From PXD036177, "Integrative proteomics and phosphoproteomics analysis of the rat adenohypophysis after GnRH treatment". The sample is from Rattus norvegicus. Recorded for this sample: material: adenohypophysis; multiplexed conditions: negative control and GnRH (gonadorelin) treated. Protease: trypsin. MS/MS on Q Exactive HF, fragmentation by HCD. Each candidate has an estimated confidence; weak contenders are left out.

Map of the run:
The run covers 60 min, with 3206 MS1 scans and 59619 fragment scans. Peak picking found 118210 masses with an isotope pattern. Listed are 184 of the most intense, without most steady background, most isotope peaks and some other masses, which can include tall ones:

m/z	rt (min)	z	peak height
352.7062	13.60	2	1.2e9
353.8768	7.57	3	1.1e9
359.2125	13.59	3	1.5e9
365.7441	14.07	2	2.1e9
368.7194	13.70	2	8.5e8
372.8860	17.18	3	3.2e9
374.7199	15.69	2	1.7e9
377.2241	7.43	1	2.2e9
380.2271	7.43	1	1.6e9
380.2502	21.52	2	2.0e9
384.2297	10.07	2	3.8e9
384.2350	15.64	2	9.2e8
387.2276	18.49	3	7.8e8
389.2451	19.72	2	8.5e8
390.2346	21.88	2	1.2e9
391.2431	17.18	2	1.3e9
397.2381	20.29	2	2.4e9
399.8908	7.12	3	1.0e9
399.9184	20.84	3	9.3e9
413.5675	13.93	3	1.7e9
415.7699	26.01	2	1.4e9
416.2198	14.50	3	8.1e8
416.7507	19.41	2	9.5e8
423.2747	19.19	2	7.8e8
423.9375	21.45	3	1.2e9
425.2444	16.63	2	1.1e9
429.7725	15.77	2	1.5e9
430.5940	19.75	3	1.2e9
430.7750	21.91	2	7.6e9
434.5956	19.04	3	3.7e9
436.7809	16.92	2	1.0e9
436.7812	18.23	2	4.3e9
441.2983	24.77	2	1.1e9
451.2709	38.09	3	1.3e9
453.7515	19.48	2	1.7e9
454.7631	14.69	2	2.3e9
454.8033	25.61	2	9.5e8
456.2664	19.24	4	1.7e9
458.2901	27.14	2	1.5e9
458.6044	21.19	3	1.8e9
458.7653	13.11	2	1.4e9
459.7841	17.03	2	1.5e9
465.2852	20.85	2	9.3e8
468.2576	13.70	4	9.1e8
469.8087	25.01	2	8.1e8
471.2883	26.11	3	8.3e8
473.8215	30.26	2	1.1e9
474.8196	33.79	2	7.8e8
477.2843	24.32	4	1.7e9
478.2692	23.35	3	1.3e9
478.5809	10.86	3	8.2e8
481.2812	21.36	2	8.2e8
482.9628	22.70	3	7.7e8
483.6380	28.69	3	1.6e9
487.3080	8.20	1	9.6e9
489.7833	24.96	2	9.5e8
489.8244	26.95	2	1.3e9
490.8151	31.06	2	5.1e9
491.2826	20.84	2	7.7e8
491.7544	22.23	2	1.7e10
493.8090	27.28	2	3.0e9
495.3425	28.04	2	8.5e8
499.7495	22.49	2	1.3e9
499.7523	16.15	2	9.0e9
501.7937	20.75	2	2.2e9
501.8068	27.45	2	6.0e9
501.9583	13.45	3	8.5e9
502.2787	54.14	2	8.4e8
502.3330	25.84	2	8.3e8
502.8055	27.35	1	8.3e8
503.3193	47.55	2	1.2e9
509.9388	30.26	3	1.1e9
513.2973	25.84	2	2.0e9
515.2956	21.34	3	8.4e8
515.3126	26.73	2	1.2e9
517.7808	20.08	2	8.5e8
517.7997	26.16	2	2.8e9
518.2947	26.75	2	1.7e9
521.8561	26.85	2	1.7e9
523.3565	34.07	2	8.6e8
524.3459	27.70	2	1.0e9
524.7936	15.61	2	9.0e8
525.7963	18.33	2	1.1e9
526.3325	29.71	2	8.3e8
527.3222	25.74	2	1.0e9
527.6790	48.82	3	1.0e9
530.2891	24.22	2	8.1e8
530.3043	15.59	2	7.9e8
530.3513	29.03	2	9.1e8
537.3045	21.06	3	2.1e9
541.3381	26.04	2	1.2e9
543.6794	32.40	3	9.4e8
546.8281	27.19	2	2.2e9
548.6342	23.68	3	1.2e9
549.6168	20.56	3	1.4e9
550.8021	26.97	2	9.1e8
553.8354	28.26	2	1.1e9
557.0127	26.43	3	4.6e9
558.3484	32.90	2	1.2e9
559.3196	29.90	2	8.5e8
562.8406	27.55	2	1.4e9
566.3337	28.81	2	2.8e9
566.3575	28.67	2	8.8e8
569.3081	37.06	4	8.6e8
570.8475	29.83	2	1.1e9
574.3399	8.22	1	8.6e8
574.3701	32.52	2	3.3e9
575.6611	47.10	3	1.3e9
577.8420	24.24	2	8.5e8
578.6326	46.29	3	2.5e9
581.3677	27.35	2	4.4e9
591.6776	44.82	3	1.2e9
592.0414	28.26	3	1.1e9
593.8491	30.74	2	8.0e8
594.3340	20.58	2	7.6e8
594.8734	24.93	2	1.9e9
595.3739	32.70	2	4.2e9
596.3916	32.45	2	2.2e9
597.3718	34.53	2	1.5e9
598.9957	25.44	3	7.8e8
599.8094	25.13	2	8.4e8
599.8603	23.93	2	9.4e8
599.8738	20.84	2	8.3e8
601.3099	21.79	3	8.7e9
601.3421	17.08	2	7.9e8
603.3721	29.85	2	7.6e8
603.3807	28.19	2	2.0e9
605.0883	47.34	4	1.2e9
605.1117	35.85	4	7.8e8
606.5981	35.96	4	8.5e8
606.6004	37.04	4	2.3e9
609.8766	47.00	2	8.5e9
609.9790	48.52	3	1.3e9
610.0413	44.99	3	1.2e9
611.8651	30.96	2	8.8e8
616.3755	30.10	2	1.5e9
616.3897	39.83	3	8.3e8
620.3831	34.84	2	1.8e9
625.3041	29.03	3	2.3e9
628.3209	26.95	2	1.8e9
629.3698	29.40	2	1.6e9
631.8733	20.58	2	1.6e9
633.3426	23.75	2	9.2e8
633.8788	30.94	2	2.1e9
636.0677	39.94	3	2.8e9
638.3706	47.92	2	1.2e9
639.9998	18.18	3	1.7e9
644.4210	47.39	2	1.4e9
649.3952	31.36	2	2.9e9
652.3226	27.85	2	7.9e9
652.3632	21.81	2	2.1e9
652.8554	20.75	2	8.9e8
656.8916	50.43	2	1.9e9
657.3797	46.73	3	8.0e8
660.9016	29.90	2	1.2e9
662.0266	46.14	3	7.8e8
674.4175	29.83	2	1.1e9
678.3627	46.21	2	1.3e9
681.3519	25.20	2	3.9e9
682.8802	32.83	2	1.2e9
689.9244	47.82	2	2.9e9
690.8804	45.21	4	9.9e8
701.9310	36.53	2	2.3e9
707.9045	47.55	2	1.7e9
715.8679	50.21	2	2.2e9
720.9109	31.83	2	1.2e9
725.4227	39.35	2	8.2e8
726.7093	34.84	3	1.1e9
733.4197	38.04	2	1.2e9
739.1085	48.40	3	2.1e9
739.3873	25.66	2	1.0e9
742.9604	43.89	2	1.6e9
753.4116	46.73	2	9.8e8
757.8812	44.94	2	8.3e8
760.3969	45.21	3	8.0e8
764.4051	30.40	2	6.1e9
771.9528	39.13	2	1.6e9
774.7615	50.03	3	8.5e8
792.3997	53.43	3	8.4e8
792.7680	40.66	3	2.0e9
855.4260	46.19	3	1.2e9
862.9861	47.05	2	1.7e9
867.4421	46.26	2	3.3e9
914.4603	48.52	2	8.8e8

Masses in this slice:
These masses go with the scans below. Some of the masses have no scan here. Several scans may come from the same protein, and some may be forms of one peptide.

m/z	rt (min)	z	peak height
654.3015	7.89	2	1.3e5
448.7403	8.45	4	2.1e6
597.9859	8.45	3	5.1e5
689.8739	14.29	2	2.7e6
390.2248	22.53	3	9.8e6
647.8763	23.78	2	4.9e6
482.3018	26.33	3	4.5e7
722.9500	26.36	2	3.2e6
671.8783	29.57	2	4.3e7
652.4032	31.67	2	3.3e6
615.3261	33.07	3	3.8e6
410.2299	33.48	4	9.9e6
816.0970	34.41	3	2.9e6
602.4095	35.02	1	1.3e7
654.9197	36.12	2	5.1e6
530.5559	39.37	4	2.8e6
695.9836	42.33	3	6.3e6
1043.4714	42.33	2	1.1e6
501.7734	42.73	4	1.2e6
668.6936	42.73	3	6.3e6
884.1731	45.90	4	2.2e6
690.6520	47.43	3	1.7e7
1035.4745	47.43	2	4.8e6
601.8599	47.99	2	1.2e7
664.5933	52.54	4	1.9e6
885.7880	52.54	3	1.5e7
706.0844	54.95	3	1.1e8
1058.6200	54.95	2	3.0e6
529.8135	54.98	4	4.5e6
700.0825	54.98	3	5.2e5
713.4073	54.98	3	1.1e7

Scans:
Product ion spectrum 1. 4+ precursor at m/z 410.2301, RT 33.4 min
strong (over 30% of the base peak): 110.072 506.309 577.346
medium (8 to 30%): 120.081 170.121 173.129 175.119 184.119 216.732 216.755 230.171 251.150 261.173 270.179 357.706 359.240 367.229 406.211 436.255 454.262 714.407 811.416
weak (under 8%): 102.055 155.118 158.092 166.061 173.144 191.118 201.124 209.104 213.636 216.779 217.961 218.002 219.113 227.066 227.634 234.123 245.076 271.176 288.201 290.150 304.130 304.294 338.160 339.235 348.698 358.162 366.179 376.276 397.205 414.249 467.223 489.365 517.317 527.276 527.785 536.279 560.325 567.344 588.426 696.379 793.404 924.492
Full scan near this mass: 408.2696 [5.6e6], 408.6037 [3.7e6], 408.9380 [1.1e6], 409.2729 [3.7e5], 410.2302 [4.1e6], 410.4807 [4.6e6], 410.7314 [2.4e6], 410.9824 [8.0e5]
Peaks accounted for:
175.119,y1 +R
288.201,y2 +I
359.240,y3 +A
506.309,y4 +F
577.346,y5 +A
714.407,y6 +H
357.706,y6²⁺
414.249,y7²⁺ +I
536.279,y9²⁺ +ED
367.229,b1 +[TMT6plex]-H
184.119,b1²⁺
454.262,b2 +S
227.634,b2²⁺
567.344,b3 +I
348.698,b4²⁺ +E
811.416,b5 +D
406.211,b5²⁺
924.492,b6 +I
158.092,y1-NH3
271.176,y2-NH3
560.325,y5-NH3
527.276,y9-H2O²⁺
436.255,b2-H2O
793.404,b5-H2O
397.205,b5-H2O²⁺
339.235,a1
173.129,internal-SI-CO
191.118,internal-AF-CO
201.124,internal-SI
209.104,internal-HA
219.113,internal-AF
227.066,internal-ED-H2O
245.076,internal-ED
251.150,internal-IH
290.150,internal-AFA
358.162,internal-IED
366.179,internal-DIH
102.055,immonium E
110.072,immonium H
120.081,immonium F
230.171,intact tag
Rank 1: [TMT6plex]-HSIEDIHAFAIR, confident

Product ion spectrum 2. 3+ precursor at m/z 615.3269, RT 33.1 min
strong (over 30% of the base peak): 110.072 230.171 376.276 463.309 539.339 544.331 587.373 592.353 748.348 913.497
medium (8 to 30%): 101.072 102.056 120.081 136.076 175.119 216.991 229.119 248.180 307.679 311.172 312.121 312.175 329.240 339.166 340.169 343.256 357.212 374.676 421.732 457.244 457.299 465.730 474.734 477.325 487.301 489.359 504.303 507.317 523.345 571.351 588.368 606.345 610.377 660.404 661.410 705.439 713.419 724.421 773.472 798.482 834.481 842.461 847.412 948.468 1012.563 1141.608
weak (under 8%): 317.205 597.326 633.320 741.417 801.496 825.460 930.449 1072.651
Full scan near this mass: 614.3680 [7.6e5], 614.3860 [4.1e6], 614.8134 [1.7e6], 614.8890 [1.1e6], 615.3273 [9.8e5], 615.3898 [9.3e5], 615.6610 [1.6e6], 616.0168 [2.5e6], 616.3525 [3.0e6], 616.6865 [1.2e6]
Peaks accounted for:
376.276,y1 +K[TMT6plex]
539.339,y2 +Y
610.377,y3 +A
724.421,y4 +N
825.460,y5 +T
633.320,b3 +[TMT6plex]-GW[Dioxidation]Q
748.348,b4 +D
847.412,b5 +V
948.468,b6 +T
597.326,y9-H2O²⁺
930.449,b6-H2O
101.072,immonium Q
136.076,immonium Y
230.171,intact tag
Rank 1: [TMT6plex]-GW[Dioxidation]QDVTATNAYK[TMT6plex], fairly confident

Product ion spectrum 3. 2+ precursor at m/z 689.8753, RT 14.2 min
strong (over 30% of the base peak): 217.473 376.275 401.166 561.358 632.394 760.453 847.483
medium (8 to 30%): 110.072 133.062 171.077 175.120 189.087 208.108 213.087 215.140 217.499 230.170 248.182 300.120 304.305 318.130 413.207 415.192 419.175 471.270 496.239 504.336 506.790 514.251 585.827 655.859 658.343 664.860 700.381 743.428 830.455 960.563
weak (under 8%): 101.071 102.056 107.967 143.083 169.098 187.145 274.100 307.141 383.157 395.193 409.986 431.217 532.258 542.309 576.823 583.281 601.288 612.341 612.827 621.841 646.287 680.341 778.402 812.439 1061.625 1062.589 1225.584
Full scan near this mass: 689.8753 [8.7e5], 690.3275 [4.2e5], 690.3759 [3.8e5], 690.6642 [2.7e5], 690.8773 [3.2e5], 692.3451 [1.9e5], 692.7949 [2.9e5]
Peaks accounted for:
376.275,y1 +K[TMT6plex]
504.336,y2 +Q
561.358,y3 +G
632.394,y4 +A
760.453,y5 +Q
847.483,y6 +S
960.563,y7 +L
1061.625,y8 +T
189.087,b2 +TS
318.130,b3 +E
419.175,b4 +T
532.258,b5 +L
743.428,y5-NH3
830.455,y6-NH3
171.077,b2-H2O
300.120,b3-H2O
401.166,b4-H2O
514.251,b5-H2O
601.288,b6-H2O
187.145,internal-TL-CO
215.140,internal-TL
431.217,internal-SETL
101.071,immonium Q
102.056,immonium E
230.170,intact tag
Rank 1: TSETLSQAGQK[TMT6plex], confident

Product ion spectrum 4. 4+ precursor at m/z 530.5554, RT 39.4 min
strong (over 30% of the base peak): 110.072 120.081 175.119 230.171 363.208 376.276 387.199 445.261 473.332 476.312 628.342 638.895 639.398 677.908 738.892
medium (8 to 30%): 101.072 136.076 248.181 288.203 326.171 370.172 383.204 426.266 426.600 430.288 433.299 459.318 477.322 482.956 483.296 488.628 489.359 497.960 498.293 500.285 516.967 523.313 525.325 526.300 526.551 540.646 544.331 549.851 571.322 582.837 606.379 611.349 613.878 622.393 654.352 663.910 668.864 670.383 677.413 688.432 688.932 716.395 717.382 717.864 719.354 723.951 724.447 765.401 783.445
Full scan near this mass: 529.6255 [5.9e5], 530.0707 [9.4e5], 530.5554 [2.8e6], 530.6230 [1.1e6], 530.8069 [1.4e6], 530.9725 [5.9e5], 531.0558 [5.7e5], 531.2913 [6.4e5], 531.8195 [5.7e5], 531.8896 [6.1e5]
Peaks accounted for:
175.119,y1 +R
387.199,y3 +PD
500.285,y4 +I
571.322,y5 +A
628.342,y6 +G
765.401,y7 +H
383.204,y7²⁺
549.851,b7²⁺
613.878,b8²⁺ +Q
677.908,b9²⁺ +Q
497.960,b10³⁺ +H
516.967,b11³⁺ +G
540.646,b12³⁺ +A
370.172,y3-NH3
526.300,precursor-NH3⁴⁺
326.171,internal-IPD
101.072,immonium Q
110.072,immonium H
120.081,immonium F
230.171,intact tag
498.293,b10³⁺ M+1
526.551,precursor-NH3⁴⁺ M+1
Rank 1: [TMT6plex]-LLFRPLEQQHGAIPDR, confident

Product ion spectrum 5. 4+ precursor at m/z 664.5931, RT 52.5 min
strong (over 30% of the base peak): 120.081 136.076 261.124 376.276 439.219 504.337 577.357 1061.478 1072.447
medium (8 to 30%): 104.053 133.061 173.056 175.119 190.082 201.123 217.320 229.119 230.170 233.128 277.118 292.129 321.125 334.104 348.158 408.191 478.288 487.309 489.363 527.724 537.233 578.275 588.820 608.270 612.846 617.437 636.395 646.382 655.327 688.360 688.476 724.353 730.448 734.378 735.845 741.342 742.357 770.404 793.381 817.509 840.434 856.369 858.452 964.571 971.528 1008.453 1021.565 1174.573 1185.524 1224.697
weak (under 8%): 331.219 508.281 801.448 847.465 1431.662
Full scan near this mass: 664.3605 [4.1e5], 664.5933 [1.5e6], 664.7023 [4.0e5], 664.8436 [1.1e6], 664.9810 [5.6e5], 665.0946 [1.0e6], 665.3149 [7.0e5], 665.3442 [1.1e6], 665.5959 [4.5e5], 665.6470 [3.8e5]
Peaks accounted for:
376.276,y1 +K[TMT6plex]
504.337,y2 +Q
817.509,y5 +EAI
964.571,y6 +F
1224.697,y8 +PY
612.846,y8²⁺
578.275,b3 +[TMT6plex]-M[Oxidation]SN
741.342,b4 +Y
856.369,b5 +D
1072.447,b7 +TD
1185.524,b8 +L
1431.662,b10 +FV
487.309,y2-NH3
1008.453,b7-CH4SO
201.123,internal-DL-CO
229.119,internal-DL
233.128,internal-PY-CO
261.124,internal-PY
277.118,internal-FE
348.158,internal-FEA
408.191,internal-PYF
537.233,internal-PYFE
608.270,internal-PYFEA
104.053,immonium M
120.081,immonium F
136.076,immonium Y
230.170,intact tag
Rank 1: [TMT6plex]-M[Oxidation]SNYDTDLFVPYFEAIQK[TMT6plex], confident

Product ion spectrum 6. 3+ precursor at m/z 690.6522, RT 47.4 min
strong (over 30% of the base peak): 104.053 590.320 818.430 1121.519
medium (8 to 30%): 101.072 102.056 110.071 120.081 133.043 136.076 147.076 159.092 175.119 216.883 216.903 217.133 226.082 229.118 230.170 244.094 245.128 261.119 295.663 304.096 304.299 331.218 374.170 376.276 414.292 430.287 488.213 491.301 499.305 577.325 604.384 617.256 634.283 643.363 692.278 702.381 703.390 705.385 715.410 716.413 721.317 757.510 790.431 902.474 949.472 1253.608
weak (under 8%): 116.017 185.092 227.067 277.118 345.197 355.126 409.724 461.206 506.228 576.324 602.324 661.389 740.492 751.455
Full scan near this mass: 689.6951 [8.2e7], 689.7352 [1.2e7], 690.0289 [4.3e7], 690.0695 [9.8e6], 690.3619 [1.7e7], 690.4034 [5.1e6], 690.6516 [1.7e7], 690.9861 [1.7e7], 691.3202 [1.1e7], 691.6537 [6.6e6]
Peaks accounted for:
147.076,y1 +Q
261.119,y2 +N
634.283,y5 +PFE
721.317,y6 +S
331.218,b1 +[TMT6plex]-T
430.287,b2 +V
590.320,b3 +C[Carbamidomethyl]
818.430,b5 +VE
949.472,b6 +M
1121.519,b8 +GD
244.094,y2-NH3
617.256,y5-NH3
790.431,a5
185.092,internal-SP
217.133,internal-PF-CO
229.118,internal-VE
245.128,internal-PF
277.118,internal-FE
304.096,internal-MGD
374.170,internal-PFE
461.206,internal-ESPF
488.213,internal-PFEN
101.072,immonium Q
102.056,immonium E
104.053,immonium M
120.081,immonium F
133.043,immonium C(cam)
230.170,intact tag
Rank 1: [TMT6plex]-TVC[Carbamidomethyl]VEMGDVESPFENQ, confident

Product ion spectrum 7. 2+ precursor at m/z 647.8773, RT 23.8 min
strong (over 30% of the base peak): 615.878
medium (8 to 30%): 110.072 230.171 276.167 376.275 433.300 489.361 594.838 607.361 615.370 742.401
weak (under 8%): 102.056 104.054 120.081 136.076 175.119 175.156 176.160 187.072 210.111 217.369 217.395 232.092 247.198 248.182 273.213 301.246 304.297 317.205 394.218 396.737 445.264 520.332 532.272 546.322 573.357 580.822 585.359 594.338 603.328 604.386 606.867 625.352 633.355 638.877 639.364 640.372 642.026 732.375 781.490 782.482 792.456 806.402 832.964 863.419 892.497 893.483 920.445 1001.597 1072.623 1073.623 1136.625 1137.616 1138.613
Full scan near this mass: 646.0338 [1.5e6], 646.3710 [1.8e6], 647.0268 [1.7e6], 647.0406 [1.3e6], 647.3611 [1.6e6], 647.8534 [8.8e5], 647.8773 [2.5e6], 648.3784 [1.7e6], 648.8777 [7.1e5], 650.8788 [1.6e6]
Peaks accounted for:
376.275,y1 +K[TMT6plex]
489.361,y2 +L
604.386,y3 +D
317.205,b1 +[TMT6plex]-S
445.264,b2 +Q
806.402,b5 +M[Oxidation]VD
742.401,b5-CH4SO
615.878,precursor-CH4SO²⁺
638.877,precursor-H2O²⁺
639.364,precursor-NH3²⁺
104.054,immonium M
230.171,intact tag
Rank 1: [TMT6plex]-SQM[Oxidation]VDLK[TMT6plex], fairly confident

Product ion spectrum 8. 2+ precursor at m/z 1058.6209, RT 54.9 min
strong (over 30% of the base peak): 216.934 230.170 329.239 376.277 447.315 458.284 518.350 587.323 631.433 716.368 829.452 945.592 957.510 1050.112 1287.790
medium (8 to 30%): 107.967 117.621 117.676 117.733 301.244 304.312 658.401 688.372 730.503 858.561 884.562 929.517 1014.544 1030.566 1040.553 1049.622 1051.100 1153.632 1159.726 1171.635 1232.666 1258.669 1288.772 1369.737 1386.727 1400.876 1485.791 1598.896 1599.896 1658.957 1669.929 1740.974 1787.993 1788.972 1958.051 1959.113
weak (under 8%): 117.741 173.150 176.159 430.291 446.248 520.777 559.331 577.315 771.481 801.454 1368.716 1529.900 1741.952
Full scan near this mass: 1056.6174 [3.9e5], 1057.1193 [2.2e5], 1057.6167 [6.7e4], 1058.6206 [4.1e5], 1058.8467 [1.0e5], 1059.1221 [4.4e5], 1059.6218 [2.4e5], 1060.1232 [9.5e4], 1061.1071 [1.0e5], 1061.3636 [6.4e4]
Peaks accounted for:
376.277,y1 +K[TMT6plex]
447.315,y2 +A
518.350,y3 +A
631.433,y4 +L
730.503,y5 +V
858.561,y6 +Q
945.592,y7 +S
1159.726,y9 +TL
1287.790,y10 +Q
1400.876,y11 +I
1529.900,y12 +E
1658.957,y13 +E
1787.993,y14 +E
329.239,b1 +[TMT6plex]-V
458.284,b2 +E
587.323,b3 +E
716.368,b4 +E
829.452,b5 +I
957.510,b6 +Q
1171.635,b8 +TL
1258.669,b9 +S
1386.727,b10 +Q
1485.791,b11 +V
1598.896,b12 +L
1669.929,b13 +A
1740.974,b14 +A
1040.553,b7-H2O
1153.632,b8-H2O
1368.716,b10-H2O
301.244,a1
430.291,a2
559.331,a3
688.372,a4
801.454,a5
929.517,a6
1049.622,precursor-H2O²⁺
1050.112,precursor-NH3²⁺
230.170,intact tag
1599.896,b12 M+1
Rank 1: [TMT6plex]-VEEEIQTLSQVLAAK[TMT6plex], confident

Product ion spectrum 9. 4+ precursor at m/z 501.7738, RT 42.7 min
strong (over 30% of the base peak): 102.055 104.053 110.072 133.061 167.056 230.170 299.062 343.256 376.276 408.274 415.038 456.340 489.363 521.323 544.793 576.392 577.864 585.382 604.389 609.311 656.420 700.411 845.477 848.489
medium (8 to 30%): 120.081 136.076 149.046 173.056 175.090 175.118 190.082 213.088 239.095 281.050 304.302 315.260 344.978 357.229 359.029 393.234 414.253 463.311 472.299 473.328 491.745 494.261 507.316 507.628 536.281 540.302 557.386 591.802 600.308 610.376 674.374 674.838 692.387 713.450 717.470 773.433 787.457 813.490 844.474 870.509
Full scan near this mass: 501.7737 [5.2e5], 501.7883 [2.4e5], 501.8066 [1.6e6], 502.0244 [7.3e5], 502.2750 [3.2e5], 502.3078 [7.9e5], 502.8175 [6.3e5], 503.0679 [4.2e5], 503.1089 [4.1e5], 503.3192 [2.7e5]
Peaks accounted for:
376.276,y1 +K[TMT6plex]
489.363,y2 +L
576.392,y3 +S
713.450,y4 +H
357.229,y4²⁺
414.253,y5²⁺ +N
494.261,y6²⁺ +C[Carbamidomethyl]
544.793,y7²⁺ +T
609.311,y8²⁺ +E
674.838,y9²⁺ +M
343.256,b1 +[TMT6plex]-L
456.340,b2 +L
585.382,b3 +E
656.420,b4 +A
787.457,b5 +M
536.281,y7-NH3²⁺
600.308,y8-H2O²⁺
315.260,a1
557.386,a3
102.055,immonium E
104.053,immonium M
110.072,immonium H
230.170,intact tag
Rank 1: [TMT6plex]-LLEAMETC[Carbamidomethyl]NHSLK[TMT6plex], confident

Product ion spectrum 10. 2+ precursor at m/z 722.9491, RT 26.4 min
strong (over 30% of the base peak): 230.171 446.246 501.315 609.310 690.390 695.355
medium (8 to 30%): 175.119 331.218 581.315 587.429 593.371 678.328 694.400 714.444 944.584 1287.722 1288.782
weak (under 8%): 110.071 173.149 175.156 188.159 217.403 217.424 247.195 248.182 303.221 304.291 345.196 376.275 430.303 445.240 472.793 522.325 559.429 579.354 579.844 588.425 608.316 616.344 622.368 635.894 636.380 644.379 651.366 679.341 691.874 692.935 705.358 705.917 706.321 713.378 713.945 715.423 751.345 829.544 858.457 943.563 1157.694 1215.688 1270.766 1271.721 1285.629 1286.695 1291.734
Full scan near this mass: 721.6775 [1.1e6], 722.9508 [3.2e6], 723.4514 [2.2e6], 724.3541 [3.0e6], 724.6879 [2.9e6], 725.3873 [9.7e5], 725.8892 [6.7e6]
Peaks accounted for:
175.119,y1 +R
501.315,y4 +VNI
616.344,y5 +D
858.457,y7 +LE
587.429,b1 +[TMT6plex]-K[TMT6plex]
829.544,b3 +LE
944.584,b4 +D
472.793,b4²⁺
522.325,b5²⁺ +V
1157.694,b6 +N
579.354,b6²⁺
1270.766,b7 +I
635.894,b7²⁺
559.429,a1
713.945,precursor-H2O²⁺
714.444,precursor-NH3²⁺
230.171,intact tag
Rank 1: [TMT6plex]-K[TMT6plex]LEDVNIR, confident

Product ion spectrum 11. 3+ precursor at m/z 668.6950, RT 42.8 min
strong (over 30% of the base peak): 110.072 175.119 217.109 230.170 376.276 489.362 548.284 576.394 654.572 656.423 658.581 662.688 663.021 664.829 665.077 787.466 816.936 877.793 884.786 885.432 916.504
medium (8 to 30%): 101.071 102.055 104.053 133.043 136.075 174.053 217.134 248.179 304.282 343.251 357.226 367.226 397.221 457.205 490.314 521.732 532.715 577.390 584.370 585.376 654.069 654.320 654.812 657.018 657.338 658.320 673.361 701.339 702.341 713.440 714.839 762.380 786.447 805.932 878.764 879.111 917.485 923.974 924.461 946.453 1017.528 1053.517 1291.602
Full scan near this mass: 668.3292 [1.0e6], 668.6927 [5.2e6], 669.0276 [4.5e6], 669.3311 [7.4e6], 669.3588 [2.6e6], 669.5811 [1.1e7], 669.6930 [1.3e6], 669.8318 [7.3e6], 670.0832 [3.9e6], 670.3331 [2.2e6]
Same neutral mass as scan 9, in a different charge state and at about the same time. Recurring here: scan 9's b3, b4, b5, y1, y2, y3, y4 and y4²⁺.
Peaks accounted for:
376.276,y1 +K[TMT6plex]
489.362,y2 +L
576.394,y3 +S
713.440,y4 +H
357.226,y4²⁺
343.251,b1 +[TMT6plex]-L
585.376,b3 +LE
656.423,b4 +A
787.466,b5 +M
916.504,b6 +E
1291.602,b9 +TC[Carbamidomethyl]N
714.839,b10²⁺ +H
701.339,y10-H2O²⁺
662.688,precursor-H2O³⁺
663.021,precursor-NH3³⁺
102.055,immonium E
104.053,immonium M
110.072,immonium H
133.043,immonium C(cam)
230.170,intact tag
Rank 1: [TMT6plex]-LLEAMETC[Carbamidomethyl]NHSLK[TMT6plex], confident

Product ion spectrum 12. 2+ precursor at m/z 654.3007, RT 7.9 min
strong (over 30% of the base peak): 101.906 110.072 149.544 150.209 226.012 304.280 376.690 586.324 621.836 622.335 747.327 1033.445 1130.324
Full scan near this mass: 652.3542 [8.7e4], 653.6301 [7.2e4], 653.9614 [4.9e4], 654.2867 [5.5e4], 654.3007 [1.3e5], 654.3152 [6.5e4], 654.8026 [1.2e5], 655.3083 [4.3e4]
Peaks accounted for: -
Rank 1: unknown

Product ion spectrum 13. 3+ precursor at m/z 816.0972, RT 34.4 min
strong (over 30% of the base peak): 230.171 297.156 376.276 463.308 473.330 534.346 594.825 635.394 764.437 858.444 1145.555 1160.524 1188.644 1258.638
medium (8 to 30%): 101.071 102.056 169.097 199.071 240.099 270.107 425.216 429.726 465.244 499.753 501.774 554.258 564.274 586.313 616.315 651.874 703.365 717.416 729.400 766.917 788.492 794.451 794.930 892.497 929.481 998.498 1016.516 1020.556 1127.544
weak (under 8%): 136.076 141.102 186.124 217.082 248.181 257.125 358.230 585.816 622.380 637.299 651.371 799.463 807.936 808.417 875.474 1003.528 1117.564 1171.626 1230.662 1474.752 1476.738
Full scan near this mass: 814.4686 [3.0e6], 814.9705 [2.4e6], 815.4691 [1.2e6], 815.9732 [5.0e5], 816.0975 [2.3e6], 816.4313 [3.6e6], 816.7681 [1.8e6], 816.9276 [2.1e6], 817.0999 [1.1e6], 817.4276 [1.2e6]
Peaks accounted for:
376.276,y1 +K[TMT6plex]
463.308,y2 +S
534.346,y3 +A
635.394,y4 +T
764.437,y5 +E
892.497,y6 +Q
1020.556,y7 +Q
1188.644,y9 +PA
594.825,y9²⁺
651.371,y10²⁺ +L
794.930,y13²⁺ +ASE
616.315,b4
729.400,b5 +L
858.444,b6 +E
929.481,b7 +A
1016.516,b8 +S
1145.555,b9 +E
1258.638,b10 +L
875.474,y6-NH3
1003.528,y7-NH3
501.774,y7-H2O²⁺
1171.626,y9-NH3
585.816,y9-H2O²⁺
586.313,y9-NH3²⁺
998.498,b8-H2O
1127.544,b9-H2O
1117.564,a9
141.102,internal-PA-CO
169.097,internal-PA
199.071,internal-SE-H2O
217.082,internal-SE
257.125,internal-QQ
297.156,internal-PAQ
425.216,internal-PAQQ
554.258,internal-PAQQE
101.071,immonium Q
102.056,immonium E
230.171,intact tag
Rank 1: [TMT6plex]-PSSDLEASELPAQQETASK[TMT6plex], confident

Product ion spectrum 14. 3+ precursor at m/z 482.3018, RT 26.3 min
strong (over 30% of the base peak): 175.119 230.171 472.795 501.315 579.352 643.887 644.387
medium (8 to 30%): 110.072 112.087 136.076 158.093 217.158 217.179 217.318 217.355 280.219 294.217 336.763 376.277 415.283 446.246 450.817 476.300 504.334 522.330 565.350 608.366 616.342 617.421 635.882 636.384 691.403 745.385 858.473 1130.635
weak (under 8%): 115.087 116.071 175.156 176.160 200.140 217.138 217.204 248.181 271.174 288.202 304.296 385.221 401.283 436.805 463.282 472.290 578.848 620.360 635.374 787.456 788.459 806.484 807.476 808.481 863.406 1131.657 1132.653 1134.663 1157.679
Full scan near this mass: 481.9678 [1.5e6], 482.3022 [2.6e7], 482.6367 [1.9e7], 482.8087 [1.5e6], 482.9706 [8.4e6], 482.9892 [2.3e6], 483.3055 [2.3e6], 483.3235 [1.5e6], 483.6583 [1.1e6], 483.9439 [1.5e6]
Same neutral mass as scan 10, in a different charge state and at about the same time. Shared peaks include scan 10's b4²⁺, b5²⁺, b6²⁺, y1, y4, y5 and y7.
Peaks accounted for:
175.119,y1 +R
288.202,y2 +I
501.315,y4 +VN
616.342,y5 +D
745.385,y6 +E
858.473,y7 +L
294.217,b1²⁺ +[TMT6plex]-K[TMT6plex]
415.283,b3²⁺ +LE
472.795,b4²⁺ +D
522.330,b5²⁺ +V
579.352,b6²⁺ +N
158.093,y1-NH3
271.174,y2-NH3
385.221,y3-NH3
476.300,precursor-H2O³⁺
112.087,immonium R-NH3
230.171,intact tag
Rank 1: [TMT6plex]-K[TMT6plex]LEDVNIR, confident

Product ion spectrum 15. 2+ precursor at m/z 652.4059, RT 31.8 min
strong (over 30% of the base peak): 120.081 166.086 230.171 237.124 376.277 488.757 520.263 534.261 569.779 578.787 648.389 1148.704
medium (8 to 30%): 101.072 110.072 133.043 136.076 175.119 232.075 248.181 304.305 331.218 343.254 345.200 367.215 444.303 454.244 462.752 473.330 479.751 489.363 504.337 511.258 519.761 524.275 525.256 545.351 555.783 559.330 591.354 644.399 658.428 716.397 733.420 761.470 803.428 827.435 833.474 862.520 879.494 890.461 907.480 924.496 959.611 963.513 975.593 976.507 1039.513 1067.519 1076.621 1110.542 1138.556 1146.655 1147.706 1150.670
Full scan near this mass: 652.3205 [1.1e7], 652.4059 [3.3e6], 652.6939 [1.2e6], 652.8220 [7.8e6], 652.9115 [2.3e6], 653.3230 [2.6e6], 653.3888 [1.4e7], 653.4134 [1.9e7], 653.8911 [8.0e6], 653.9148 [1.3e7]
Peaks accounted for: -
Rank 1: no reliable match

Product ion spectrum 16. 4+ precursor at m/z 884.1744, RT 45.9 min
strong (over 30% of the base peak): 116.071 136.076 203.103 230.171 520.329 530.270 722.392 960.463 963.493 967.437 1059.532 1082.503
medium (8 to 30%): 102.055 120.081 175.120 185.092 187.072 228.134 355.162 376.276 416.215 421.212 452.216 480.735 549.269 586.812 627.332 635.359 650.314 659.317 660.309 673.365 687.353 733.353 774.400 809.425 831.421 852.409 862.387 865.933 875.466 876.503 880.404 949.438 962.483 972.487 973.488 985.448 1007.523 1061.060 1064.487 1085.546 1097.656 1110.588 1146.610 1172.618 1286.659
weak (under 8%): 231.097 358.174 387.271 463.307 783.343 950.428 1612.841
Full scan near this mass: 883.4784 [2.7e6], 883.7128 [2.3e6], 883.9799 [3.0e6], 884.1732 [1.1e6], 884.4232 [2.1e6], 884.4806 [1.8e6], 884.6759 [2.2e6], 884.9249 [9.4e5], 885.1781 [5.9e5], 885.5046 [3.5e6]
Peaks accounted for:
116.071,y1 +P
203.103,y2 +S
985.448,y9
1082.503,y10 +P
627.332,b5
774.400,b6 +F
831.421,b7 +G
960.463,b8 +E
1059.532,b9 +V
1172.618,b10 +L
1286.659,b11 +N
185.092,y2-H2O
967.437,y9-H2O
1064.487,y10-H2O
187.072,internal-GE
228.134,internal-LN
231.097,internal-TE
355.162,internal-PEQ
358.174,internal-TANA
416.215,internal-LNST
421.212,internal-EPPP
452.216,internal-PPEQ
549.269,internal-PPPEQ
650.314,internal-PPPEQT
102.055,immonium E
120.081,immonium F
230.171,intact tag
Rank 1: [TMT6plex]-PAGGDFGEVLNSTANATSTTTTEPPPEQTTESP, fairly confident

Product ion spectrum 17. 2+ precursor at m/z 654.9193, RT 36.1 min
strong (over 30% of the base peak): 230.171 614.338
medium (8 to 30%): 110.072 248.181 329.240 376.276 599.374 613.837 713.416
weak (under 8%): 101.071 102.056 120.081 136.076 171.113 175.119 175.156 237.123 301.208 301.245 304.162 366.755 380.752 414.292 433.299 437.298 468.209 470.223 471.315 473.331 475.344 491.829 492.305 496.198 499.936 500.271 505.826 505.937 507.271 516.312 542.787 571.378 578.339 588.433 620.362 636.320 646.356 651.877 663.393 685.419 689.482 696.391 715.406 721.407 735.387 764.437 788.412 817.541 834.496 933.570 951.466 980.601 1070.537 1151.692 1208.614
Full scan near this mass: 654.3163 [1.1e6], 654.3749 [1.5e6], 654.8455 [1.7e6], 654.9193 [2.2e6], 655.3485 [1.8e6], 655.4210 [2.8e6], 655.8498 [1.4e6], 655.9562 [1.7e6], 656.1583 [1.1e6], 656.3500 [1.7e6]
Peaks accounted for:
376.276,y1 +K[TMT6plex]
475.344,y2 +V
588.433,y3 +I
689.482,y4 +T
817.541,y5 +Q
980.601,y6 +Y
329.240,b1 +[TMT6plex]-V
492.305,b2 +Y
620.362,b3 +Q
721.407,b4 +T
834.496,b5 +I
933.570,b6 +V
301.245,a1
101.071,immonium Q
136.076,immonium Y
230.171,intact tag
Rank 1: [TMT6plex]-VYQTIVK[TMT6plex], confident

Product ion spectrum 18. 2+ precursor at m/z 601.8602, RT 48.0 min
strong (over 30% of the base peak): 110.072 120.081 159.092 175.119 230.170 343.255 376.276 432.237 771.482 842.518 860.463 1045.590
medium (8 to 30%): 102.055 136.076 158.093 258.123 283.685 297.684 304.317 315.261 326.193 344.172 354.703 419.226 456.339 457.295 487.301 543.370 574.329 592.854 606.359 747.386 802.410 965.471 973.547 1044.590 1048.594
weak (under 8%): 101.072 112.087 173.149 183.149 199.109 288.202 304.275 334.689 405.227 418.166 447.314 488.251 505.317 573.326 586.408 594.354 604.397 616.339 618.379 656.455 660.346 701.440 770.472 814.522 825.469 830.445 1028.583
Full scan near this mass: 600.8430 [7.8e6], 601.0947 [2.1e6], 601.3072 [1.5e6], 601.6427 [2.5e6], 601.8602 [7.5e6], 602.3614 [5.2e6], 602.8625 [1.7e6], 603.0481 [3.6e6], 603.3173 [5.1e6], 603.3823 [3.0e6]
Peaks accounted for:
175.119,y1 +R
432.237,y3 +AW
660.346,y5 +LD
747.386,y6 +S
860.463,y7 +I
343.255,b1 +[TMT6plex]-I
456.339,b2 +I
543.370,b3 +S
656.455,b4 +L
771.482,b5 +D
842.518,b6 +A
158.093,y1-NH3
344.172,y2-NH3
315.261,a1
814.522,a6
592.854,precursor-H2O²⁺
258.123,internal-AW
112.087,immonium R-NH3
159.092,immonium W
230.170,intact tag
Rank 1: [TMT6plex]-IISLDAWR, confident

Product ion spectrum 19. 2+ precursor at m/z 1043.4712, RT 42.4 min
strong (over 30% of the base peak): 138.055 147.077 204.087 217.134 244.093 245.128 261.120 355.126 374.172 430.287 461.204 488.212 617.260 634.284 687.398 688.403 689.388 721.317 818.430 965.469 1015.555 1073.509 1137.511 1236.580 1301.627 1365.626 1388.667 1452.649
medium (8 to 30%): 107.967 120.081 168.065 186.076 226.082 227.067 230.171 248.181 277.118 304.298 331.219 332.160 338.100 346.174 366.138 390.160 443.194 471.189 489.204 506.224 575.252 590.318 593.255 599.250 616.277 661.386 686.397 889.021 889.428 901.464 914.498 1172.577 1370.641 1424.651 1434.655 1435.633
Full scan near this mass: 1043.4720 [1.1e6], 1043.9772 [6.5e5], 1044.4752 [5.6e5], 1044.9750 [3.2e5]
Against scan 6, the neutral mass is about 15.99 Da heavier. Recurring here: scan 6's b1, b2, b3, b5, y1, y2, y5 and y6. Moved by the same mass: scan 6's b6 to 965.469, b8 to 1137.511.
Peaks accounted for:
147.077,y1 +Q
261.120,y2 +N
390.160,y3 +E
634.284,y5 +PF
721.317,y6 +S
331.219,b1 +[TMT6plex]-T
430.287,b2 +V
590.318,b3 +C[Carbamidomethyl]
689.388,b4 +V
818.430,b5 +E
965.469,b6 +M[Oxidation]
1137.511,b8 +GD
1236.580,b9 +V
1365.626,b10 +E
1452.649,b11 +S
244.093,y2-NH3
616.277,y5-H2O
617.260,y5-NH3
901.464,b6-CH4SO
1073.509,b8-CH4SO
1172.577,b9-CH4SO
1301.627,b10-CH4SO
1388.667,b11-CH4SO
1434.655,b11-H2O
217.134,internal-PF-CO
245.128,internal-PF
277.118,internal-FE
332.160,internal-SPF
374.172,internal-PFE
461.204,internal-ESPF
488.212,internal-PFEN
120.081,immonium F
230.171,intact tag
Rank 1: [TMT6plex]-TVC[Carbamidomethyl]VEM[Oxidation]GDVESPFENQ, confident

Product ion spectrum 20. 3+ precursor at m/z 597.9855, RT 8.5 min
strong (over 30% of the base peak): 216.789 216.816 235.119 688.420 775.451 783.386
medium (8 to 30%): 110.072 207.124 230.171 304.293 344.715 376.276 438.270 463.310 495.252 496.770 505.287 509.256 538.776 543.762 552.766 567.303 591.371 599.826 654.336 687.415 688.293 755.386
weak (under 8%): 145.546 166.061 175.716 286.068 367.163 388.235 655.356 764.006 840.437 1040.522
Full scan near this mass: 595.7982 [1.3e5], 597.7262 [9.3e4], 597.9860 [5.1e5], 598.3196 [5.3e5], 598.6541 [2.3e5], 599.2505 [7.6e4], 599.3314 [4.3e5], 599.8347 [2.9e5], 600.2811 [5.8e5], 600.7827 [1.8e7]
Peaks accounted for:
376.276,y1 +K[TMT6plex]
463.310,y2 +S
591.371,y3 +Q
688.420,y4 +P
344.715,y4²⁺
775.451,y5 +S
388.235,y5²⁺
505.287,y7²⁺ +PH
438.270,b2 +[TMT6plex]-AH
654.336,b4 +SE
783.386,b5 +E
509.256,b7²⁺ +PH
552.766,b8²⁺ +S
496.770,y7-NH3²⁺
543.762,b8-H2O²⁺
755.386,a5
207.124,internal-PH-CO
235.119,internal-PH
110.072,immonium H
230.171,intact tag
Rank 1: [TMT6plex]-AHSEEPHSPQSK[TMT6plex], confident

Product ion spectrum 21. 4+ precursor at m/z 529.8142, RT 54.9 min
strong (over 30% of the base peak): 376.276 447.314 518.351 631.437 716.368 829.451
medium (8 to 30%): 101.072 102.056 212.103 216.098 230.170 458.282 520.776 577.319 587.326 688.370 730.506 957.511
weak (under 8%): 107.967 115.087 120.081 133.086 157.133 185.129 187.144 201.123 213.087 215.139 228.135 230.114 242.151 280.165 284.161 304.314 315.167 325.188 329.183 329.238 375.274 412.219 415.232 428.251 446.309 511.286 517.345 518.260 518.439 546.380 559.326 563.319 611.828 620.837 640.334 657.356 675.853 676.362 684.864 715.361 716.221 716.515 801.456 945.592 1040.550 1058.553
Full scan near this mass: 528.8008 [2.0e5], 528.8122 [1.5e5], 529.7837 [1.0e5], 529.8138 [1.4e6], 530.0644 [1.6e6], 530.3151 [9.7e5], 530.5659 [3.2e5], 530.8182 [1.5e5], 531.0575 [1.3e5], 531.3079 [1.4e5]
The same neutral mass as scan 8, in a different charge state and at about the same time. Shared peaks include scan 8's b5, b6, y1, y2, y3, y4, y5 and y7.
Peaks accounted for:
376.276,y1 +K[TMT6plex]
447.314,y2 +A
518.351,y3 +A
631.437,y4 +L
730.506,y5 +V
945.592,y7 +SQ
329.238,b1 +[TMT6plex]-V
458.282,b2 +E
587.326,b3 +E
716.368,b4 +E
829.451,b5 +I
957.511,b6 +Q
1058.553,b7 +T
1040.550,b7-H2O
559.326,a3
688.370,a4
801.456,a5
157.133,internal-LA-CO
185.129,internal-LA
187.144,internal-TL-CO
201.123,internal-LS
212.103,internal-QT-H2O
215.139,internal-TL
216.098,internal-SQ
228.135,internal-QV
230.114,internal-QT
242.151,internal-IQ
315.167,internal-SQV
329.183,internal-LSQ
428.251,internal-LSQV
101.072,immonium Q
102.056,immonium E
230.170,intact tag
Rank 1: [TMT6plex]-VEEEIQTLSQVLAAK[TMT6plex], confident

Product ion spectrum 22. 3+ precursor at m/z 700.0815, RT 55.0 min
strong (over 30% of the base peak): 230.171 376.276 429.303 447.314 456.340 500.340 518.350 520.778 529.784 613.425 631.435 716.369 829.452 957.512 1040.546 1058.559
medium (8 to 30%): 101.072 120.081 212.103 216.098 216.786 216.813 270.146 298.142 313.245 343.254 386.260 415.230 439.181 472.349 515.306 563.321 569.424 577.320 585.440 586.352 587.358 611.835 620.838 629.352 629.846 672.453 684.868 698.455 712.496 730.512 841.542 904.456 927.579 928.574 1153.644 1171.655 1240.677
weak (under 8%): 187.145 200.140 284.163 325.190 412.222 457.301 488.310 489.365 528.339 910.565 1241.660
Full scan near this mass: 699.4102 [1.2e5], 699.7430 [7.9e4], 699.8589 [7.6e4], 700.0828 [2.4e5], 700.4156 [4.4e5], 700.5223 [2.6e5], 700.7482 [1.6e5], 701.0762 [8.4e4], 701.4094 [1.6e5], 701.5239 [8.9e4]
Peaks accounted for: -
Rank 1: unidentified

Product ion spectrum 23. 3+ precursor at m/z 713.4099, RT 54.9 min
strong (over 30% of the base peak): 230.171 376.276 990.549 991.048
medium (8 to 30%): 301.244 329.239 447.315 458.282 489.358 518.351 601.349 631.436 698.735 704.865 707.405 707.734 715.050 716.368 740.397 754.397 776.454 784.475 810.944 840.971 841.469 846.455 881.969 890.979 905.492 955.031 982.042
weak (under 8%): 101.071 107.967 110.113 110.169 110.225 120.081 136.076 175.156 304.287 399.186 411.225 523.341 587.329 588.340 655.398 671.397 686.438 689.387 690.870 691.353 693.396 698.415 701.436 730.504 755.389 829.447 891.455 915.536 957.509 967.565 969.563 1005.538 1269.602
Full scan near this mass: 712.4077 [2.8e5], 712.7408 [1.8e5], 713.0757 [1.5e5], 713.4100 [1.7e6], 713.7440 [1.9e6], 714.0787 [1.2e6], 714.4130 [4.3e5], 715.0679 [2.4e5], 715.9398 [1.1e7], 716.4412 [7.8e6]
Peaks accounted for: -
Rank 1: unassigned

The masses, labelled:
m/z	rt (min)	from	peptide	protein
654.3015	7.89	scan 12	unknown	-
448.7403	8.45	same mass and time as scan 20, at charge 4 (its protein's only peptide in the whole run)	[TMT6plex]-AHSEEPHSPQSK[TMT6plex]	Elac2 (rests on one peptide)
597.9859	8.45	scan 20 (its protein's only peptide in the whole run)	[TMT6plex]-AHSEEPHSPQSK[TMT6plex]	Elac2 (rests on one peptide)
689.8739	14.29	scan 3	TSETLSQAGQK[TMT6plex]	Tpd52
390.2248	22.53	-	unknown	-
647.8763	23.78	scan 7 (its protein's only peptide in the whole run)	[TMT6plex]-SQM[Oxidation]VDLK[TMT6plex]	Fbxo6 (rests on one peptide)
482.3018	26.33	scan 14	[TMT6plex]-K[TMT6plex]LEDVNIR	Tpd52
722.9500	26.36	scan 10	[TMT6plex]-K[TMT6plex]LEDVNIR	Tpd52
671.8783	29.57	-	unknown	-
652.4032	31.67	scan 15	unknown	-
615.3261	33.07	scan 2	[TMT6plex]-GW[Dioxidation]QDVTATNAYK[TMT6plex]	Tpd52
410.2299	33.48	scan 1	[TMT6plex]-HSIEDIHAFAIR	Fam114a2
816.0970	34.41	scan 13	[TMT6plex]-PSSDLEASELPAQQETASK[TMT6plex]	Fam114a2
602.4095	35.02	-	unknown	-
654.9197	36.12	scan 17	[TMT6plex]-VYQTIVK[TMT6plex]	Xrn1
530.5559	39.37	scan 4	[TMT6plex]-LLFRPLEQQHGAIPDR	Xrn1
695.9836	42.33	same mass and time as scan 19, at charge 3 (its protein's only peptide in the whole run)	[TMT6plex]-TVC[Carbamidomethyl]VEM[Oxidation]GDVESPFENQ	Aldh9a1 (rests on one peptide)
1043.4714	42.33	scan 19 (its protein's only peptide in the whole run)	[TMT6plex]-TVC[Carbamidomethyl]VEM[Oxidation]GDVESPFENQ	Aldh9a1 (rests on one peptide)
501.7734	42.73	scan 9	[TMT6plex]-LLEAMETC[Carbamidomethyl]NHSLK[TMT6plex]	Xrn1
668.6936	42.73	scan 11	[TMT6plex]-LLEAMETC[Carbamidomethyl]NHSLK[TMT6plex]	Xrn1
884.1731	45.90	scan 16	[TMT6plex]-PAGGDFGEVLNSTANATSTTTTEPPPEQTTESP	Tpd52
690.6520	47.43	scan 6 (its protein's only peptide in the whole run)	[TMT6plex]-TVC[Carbamidomethyl]VEMGDVESPFENQ	Aldh9a1 (rests on one peptide)
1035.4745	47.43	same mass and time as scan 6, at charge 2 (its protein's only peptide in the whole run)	[TMT6plex]-TVC[Carbamidomethyl]VEMGDVESPFENQ	Aldh9a1 (rests on one peptide)
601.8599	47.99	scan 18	[TMT6plex]-IISLDAWR	Xrn1
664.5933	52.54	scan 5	[TMT6plex]-M[Oxidation]SNYDTDLFVPYFEAIQK[TMT6plex]	Aars1
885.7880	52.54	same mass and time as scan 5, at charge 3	[TMT6plex]-M[Oxidation]SNYDTDLFVPYFEAIQK[TMT6plex]	Aars1
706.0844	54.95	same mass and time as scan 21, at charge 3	[TMT6plex]-VEEEIQTLSQVLAAK[TMT6plex]	Tpd52
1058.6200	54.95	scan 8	[TMT6plex]-VEEEIQTLSQVLAAK[TMT6plex]	Tpd52
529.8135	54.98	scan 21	[TMT6plex]-VEEEIQTLSQVLAAK[TMT6plex]	Tpd52
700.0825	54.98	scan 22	unknown	-
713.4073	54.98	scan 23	unknown	-

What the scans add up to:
- Scans 1 and 13: 2 peptides of Family with sequence similarity 114, member A2 (Fam114a2, A0ABK0LAK6). These scans cover residues 56-74 and 367-378 of its 499 residues.
- Scans 2, 3, 8, 10, 14, 16 and 21: 5 peptides of Tumor protein D52 (Tpd52, A0A8I6A6K8). These scans cover residues 46-60, 86-97, 99-109, 124-131 and 167-199 of its 199 residues.
- Scans 4, 9, 11, 17 and 18: 4 peptides of 5'-3' exoribonuclease 1 (Xrn1, D4ABN8). These scans cover residues 574-586, 631-638, 828-834 and 1084-1099 of its 1719 residues.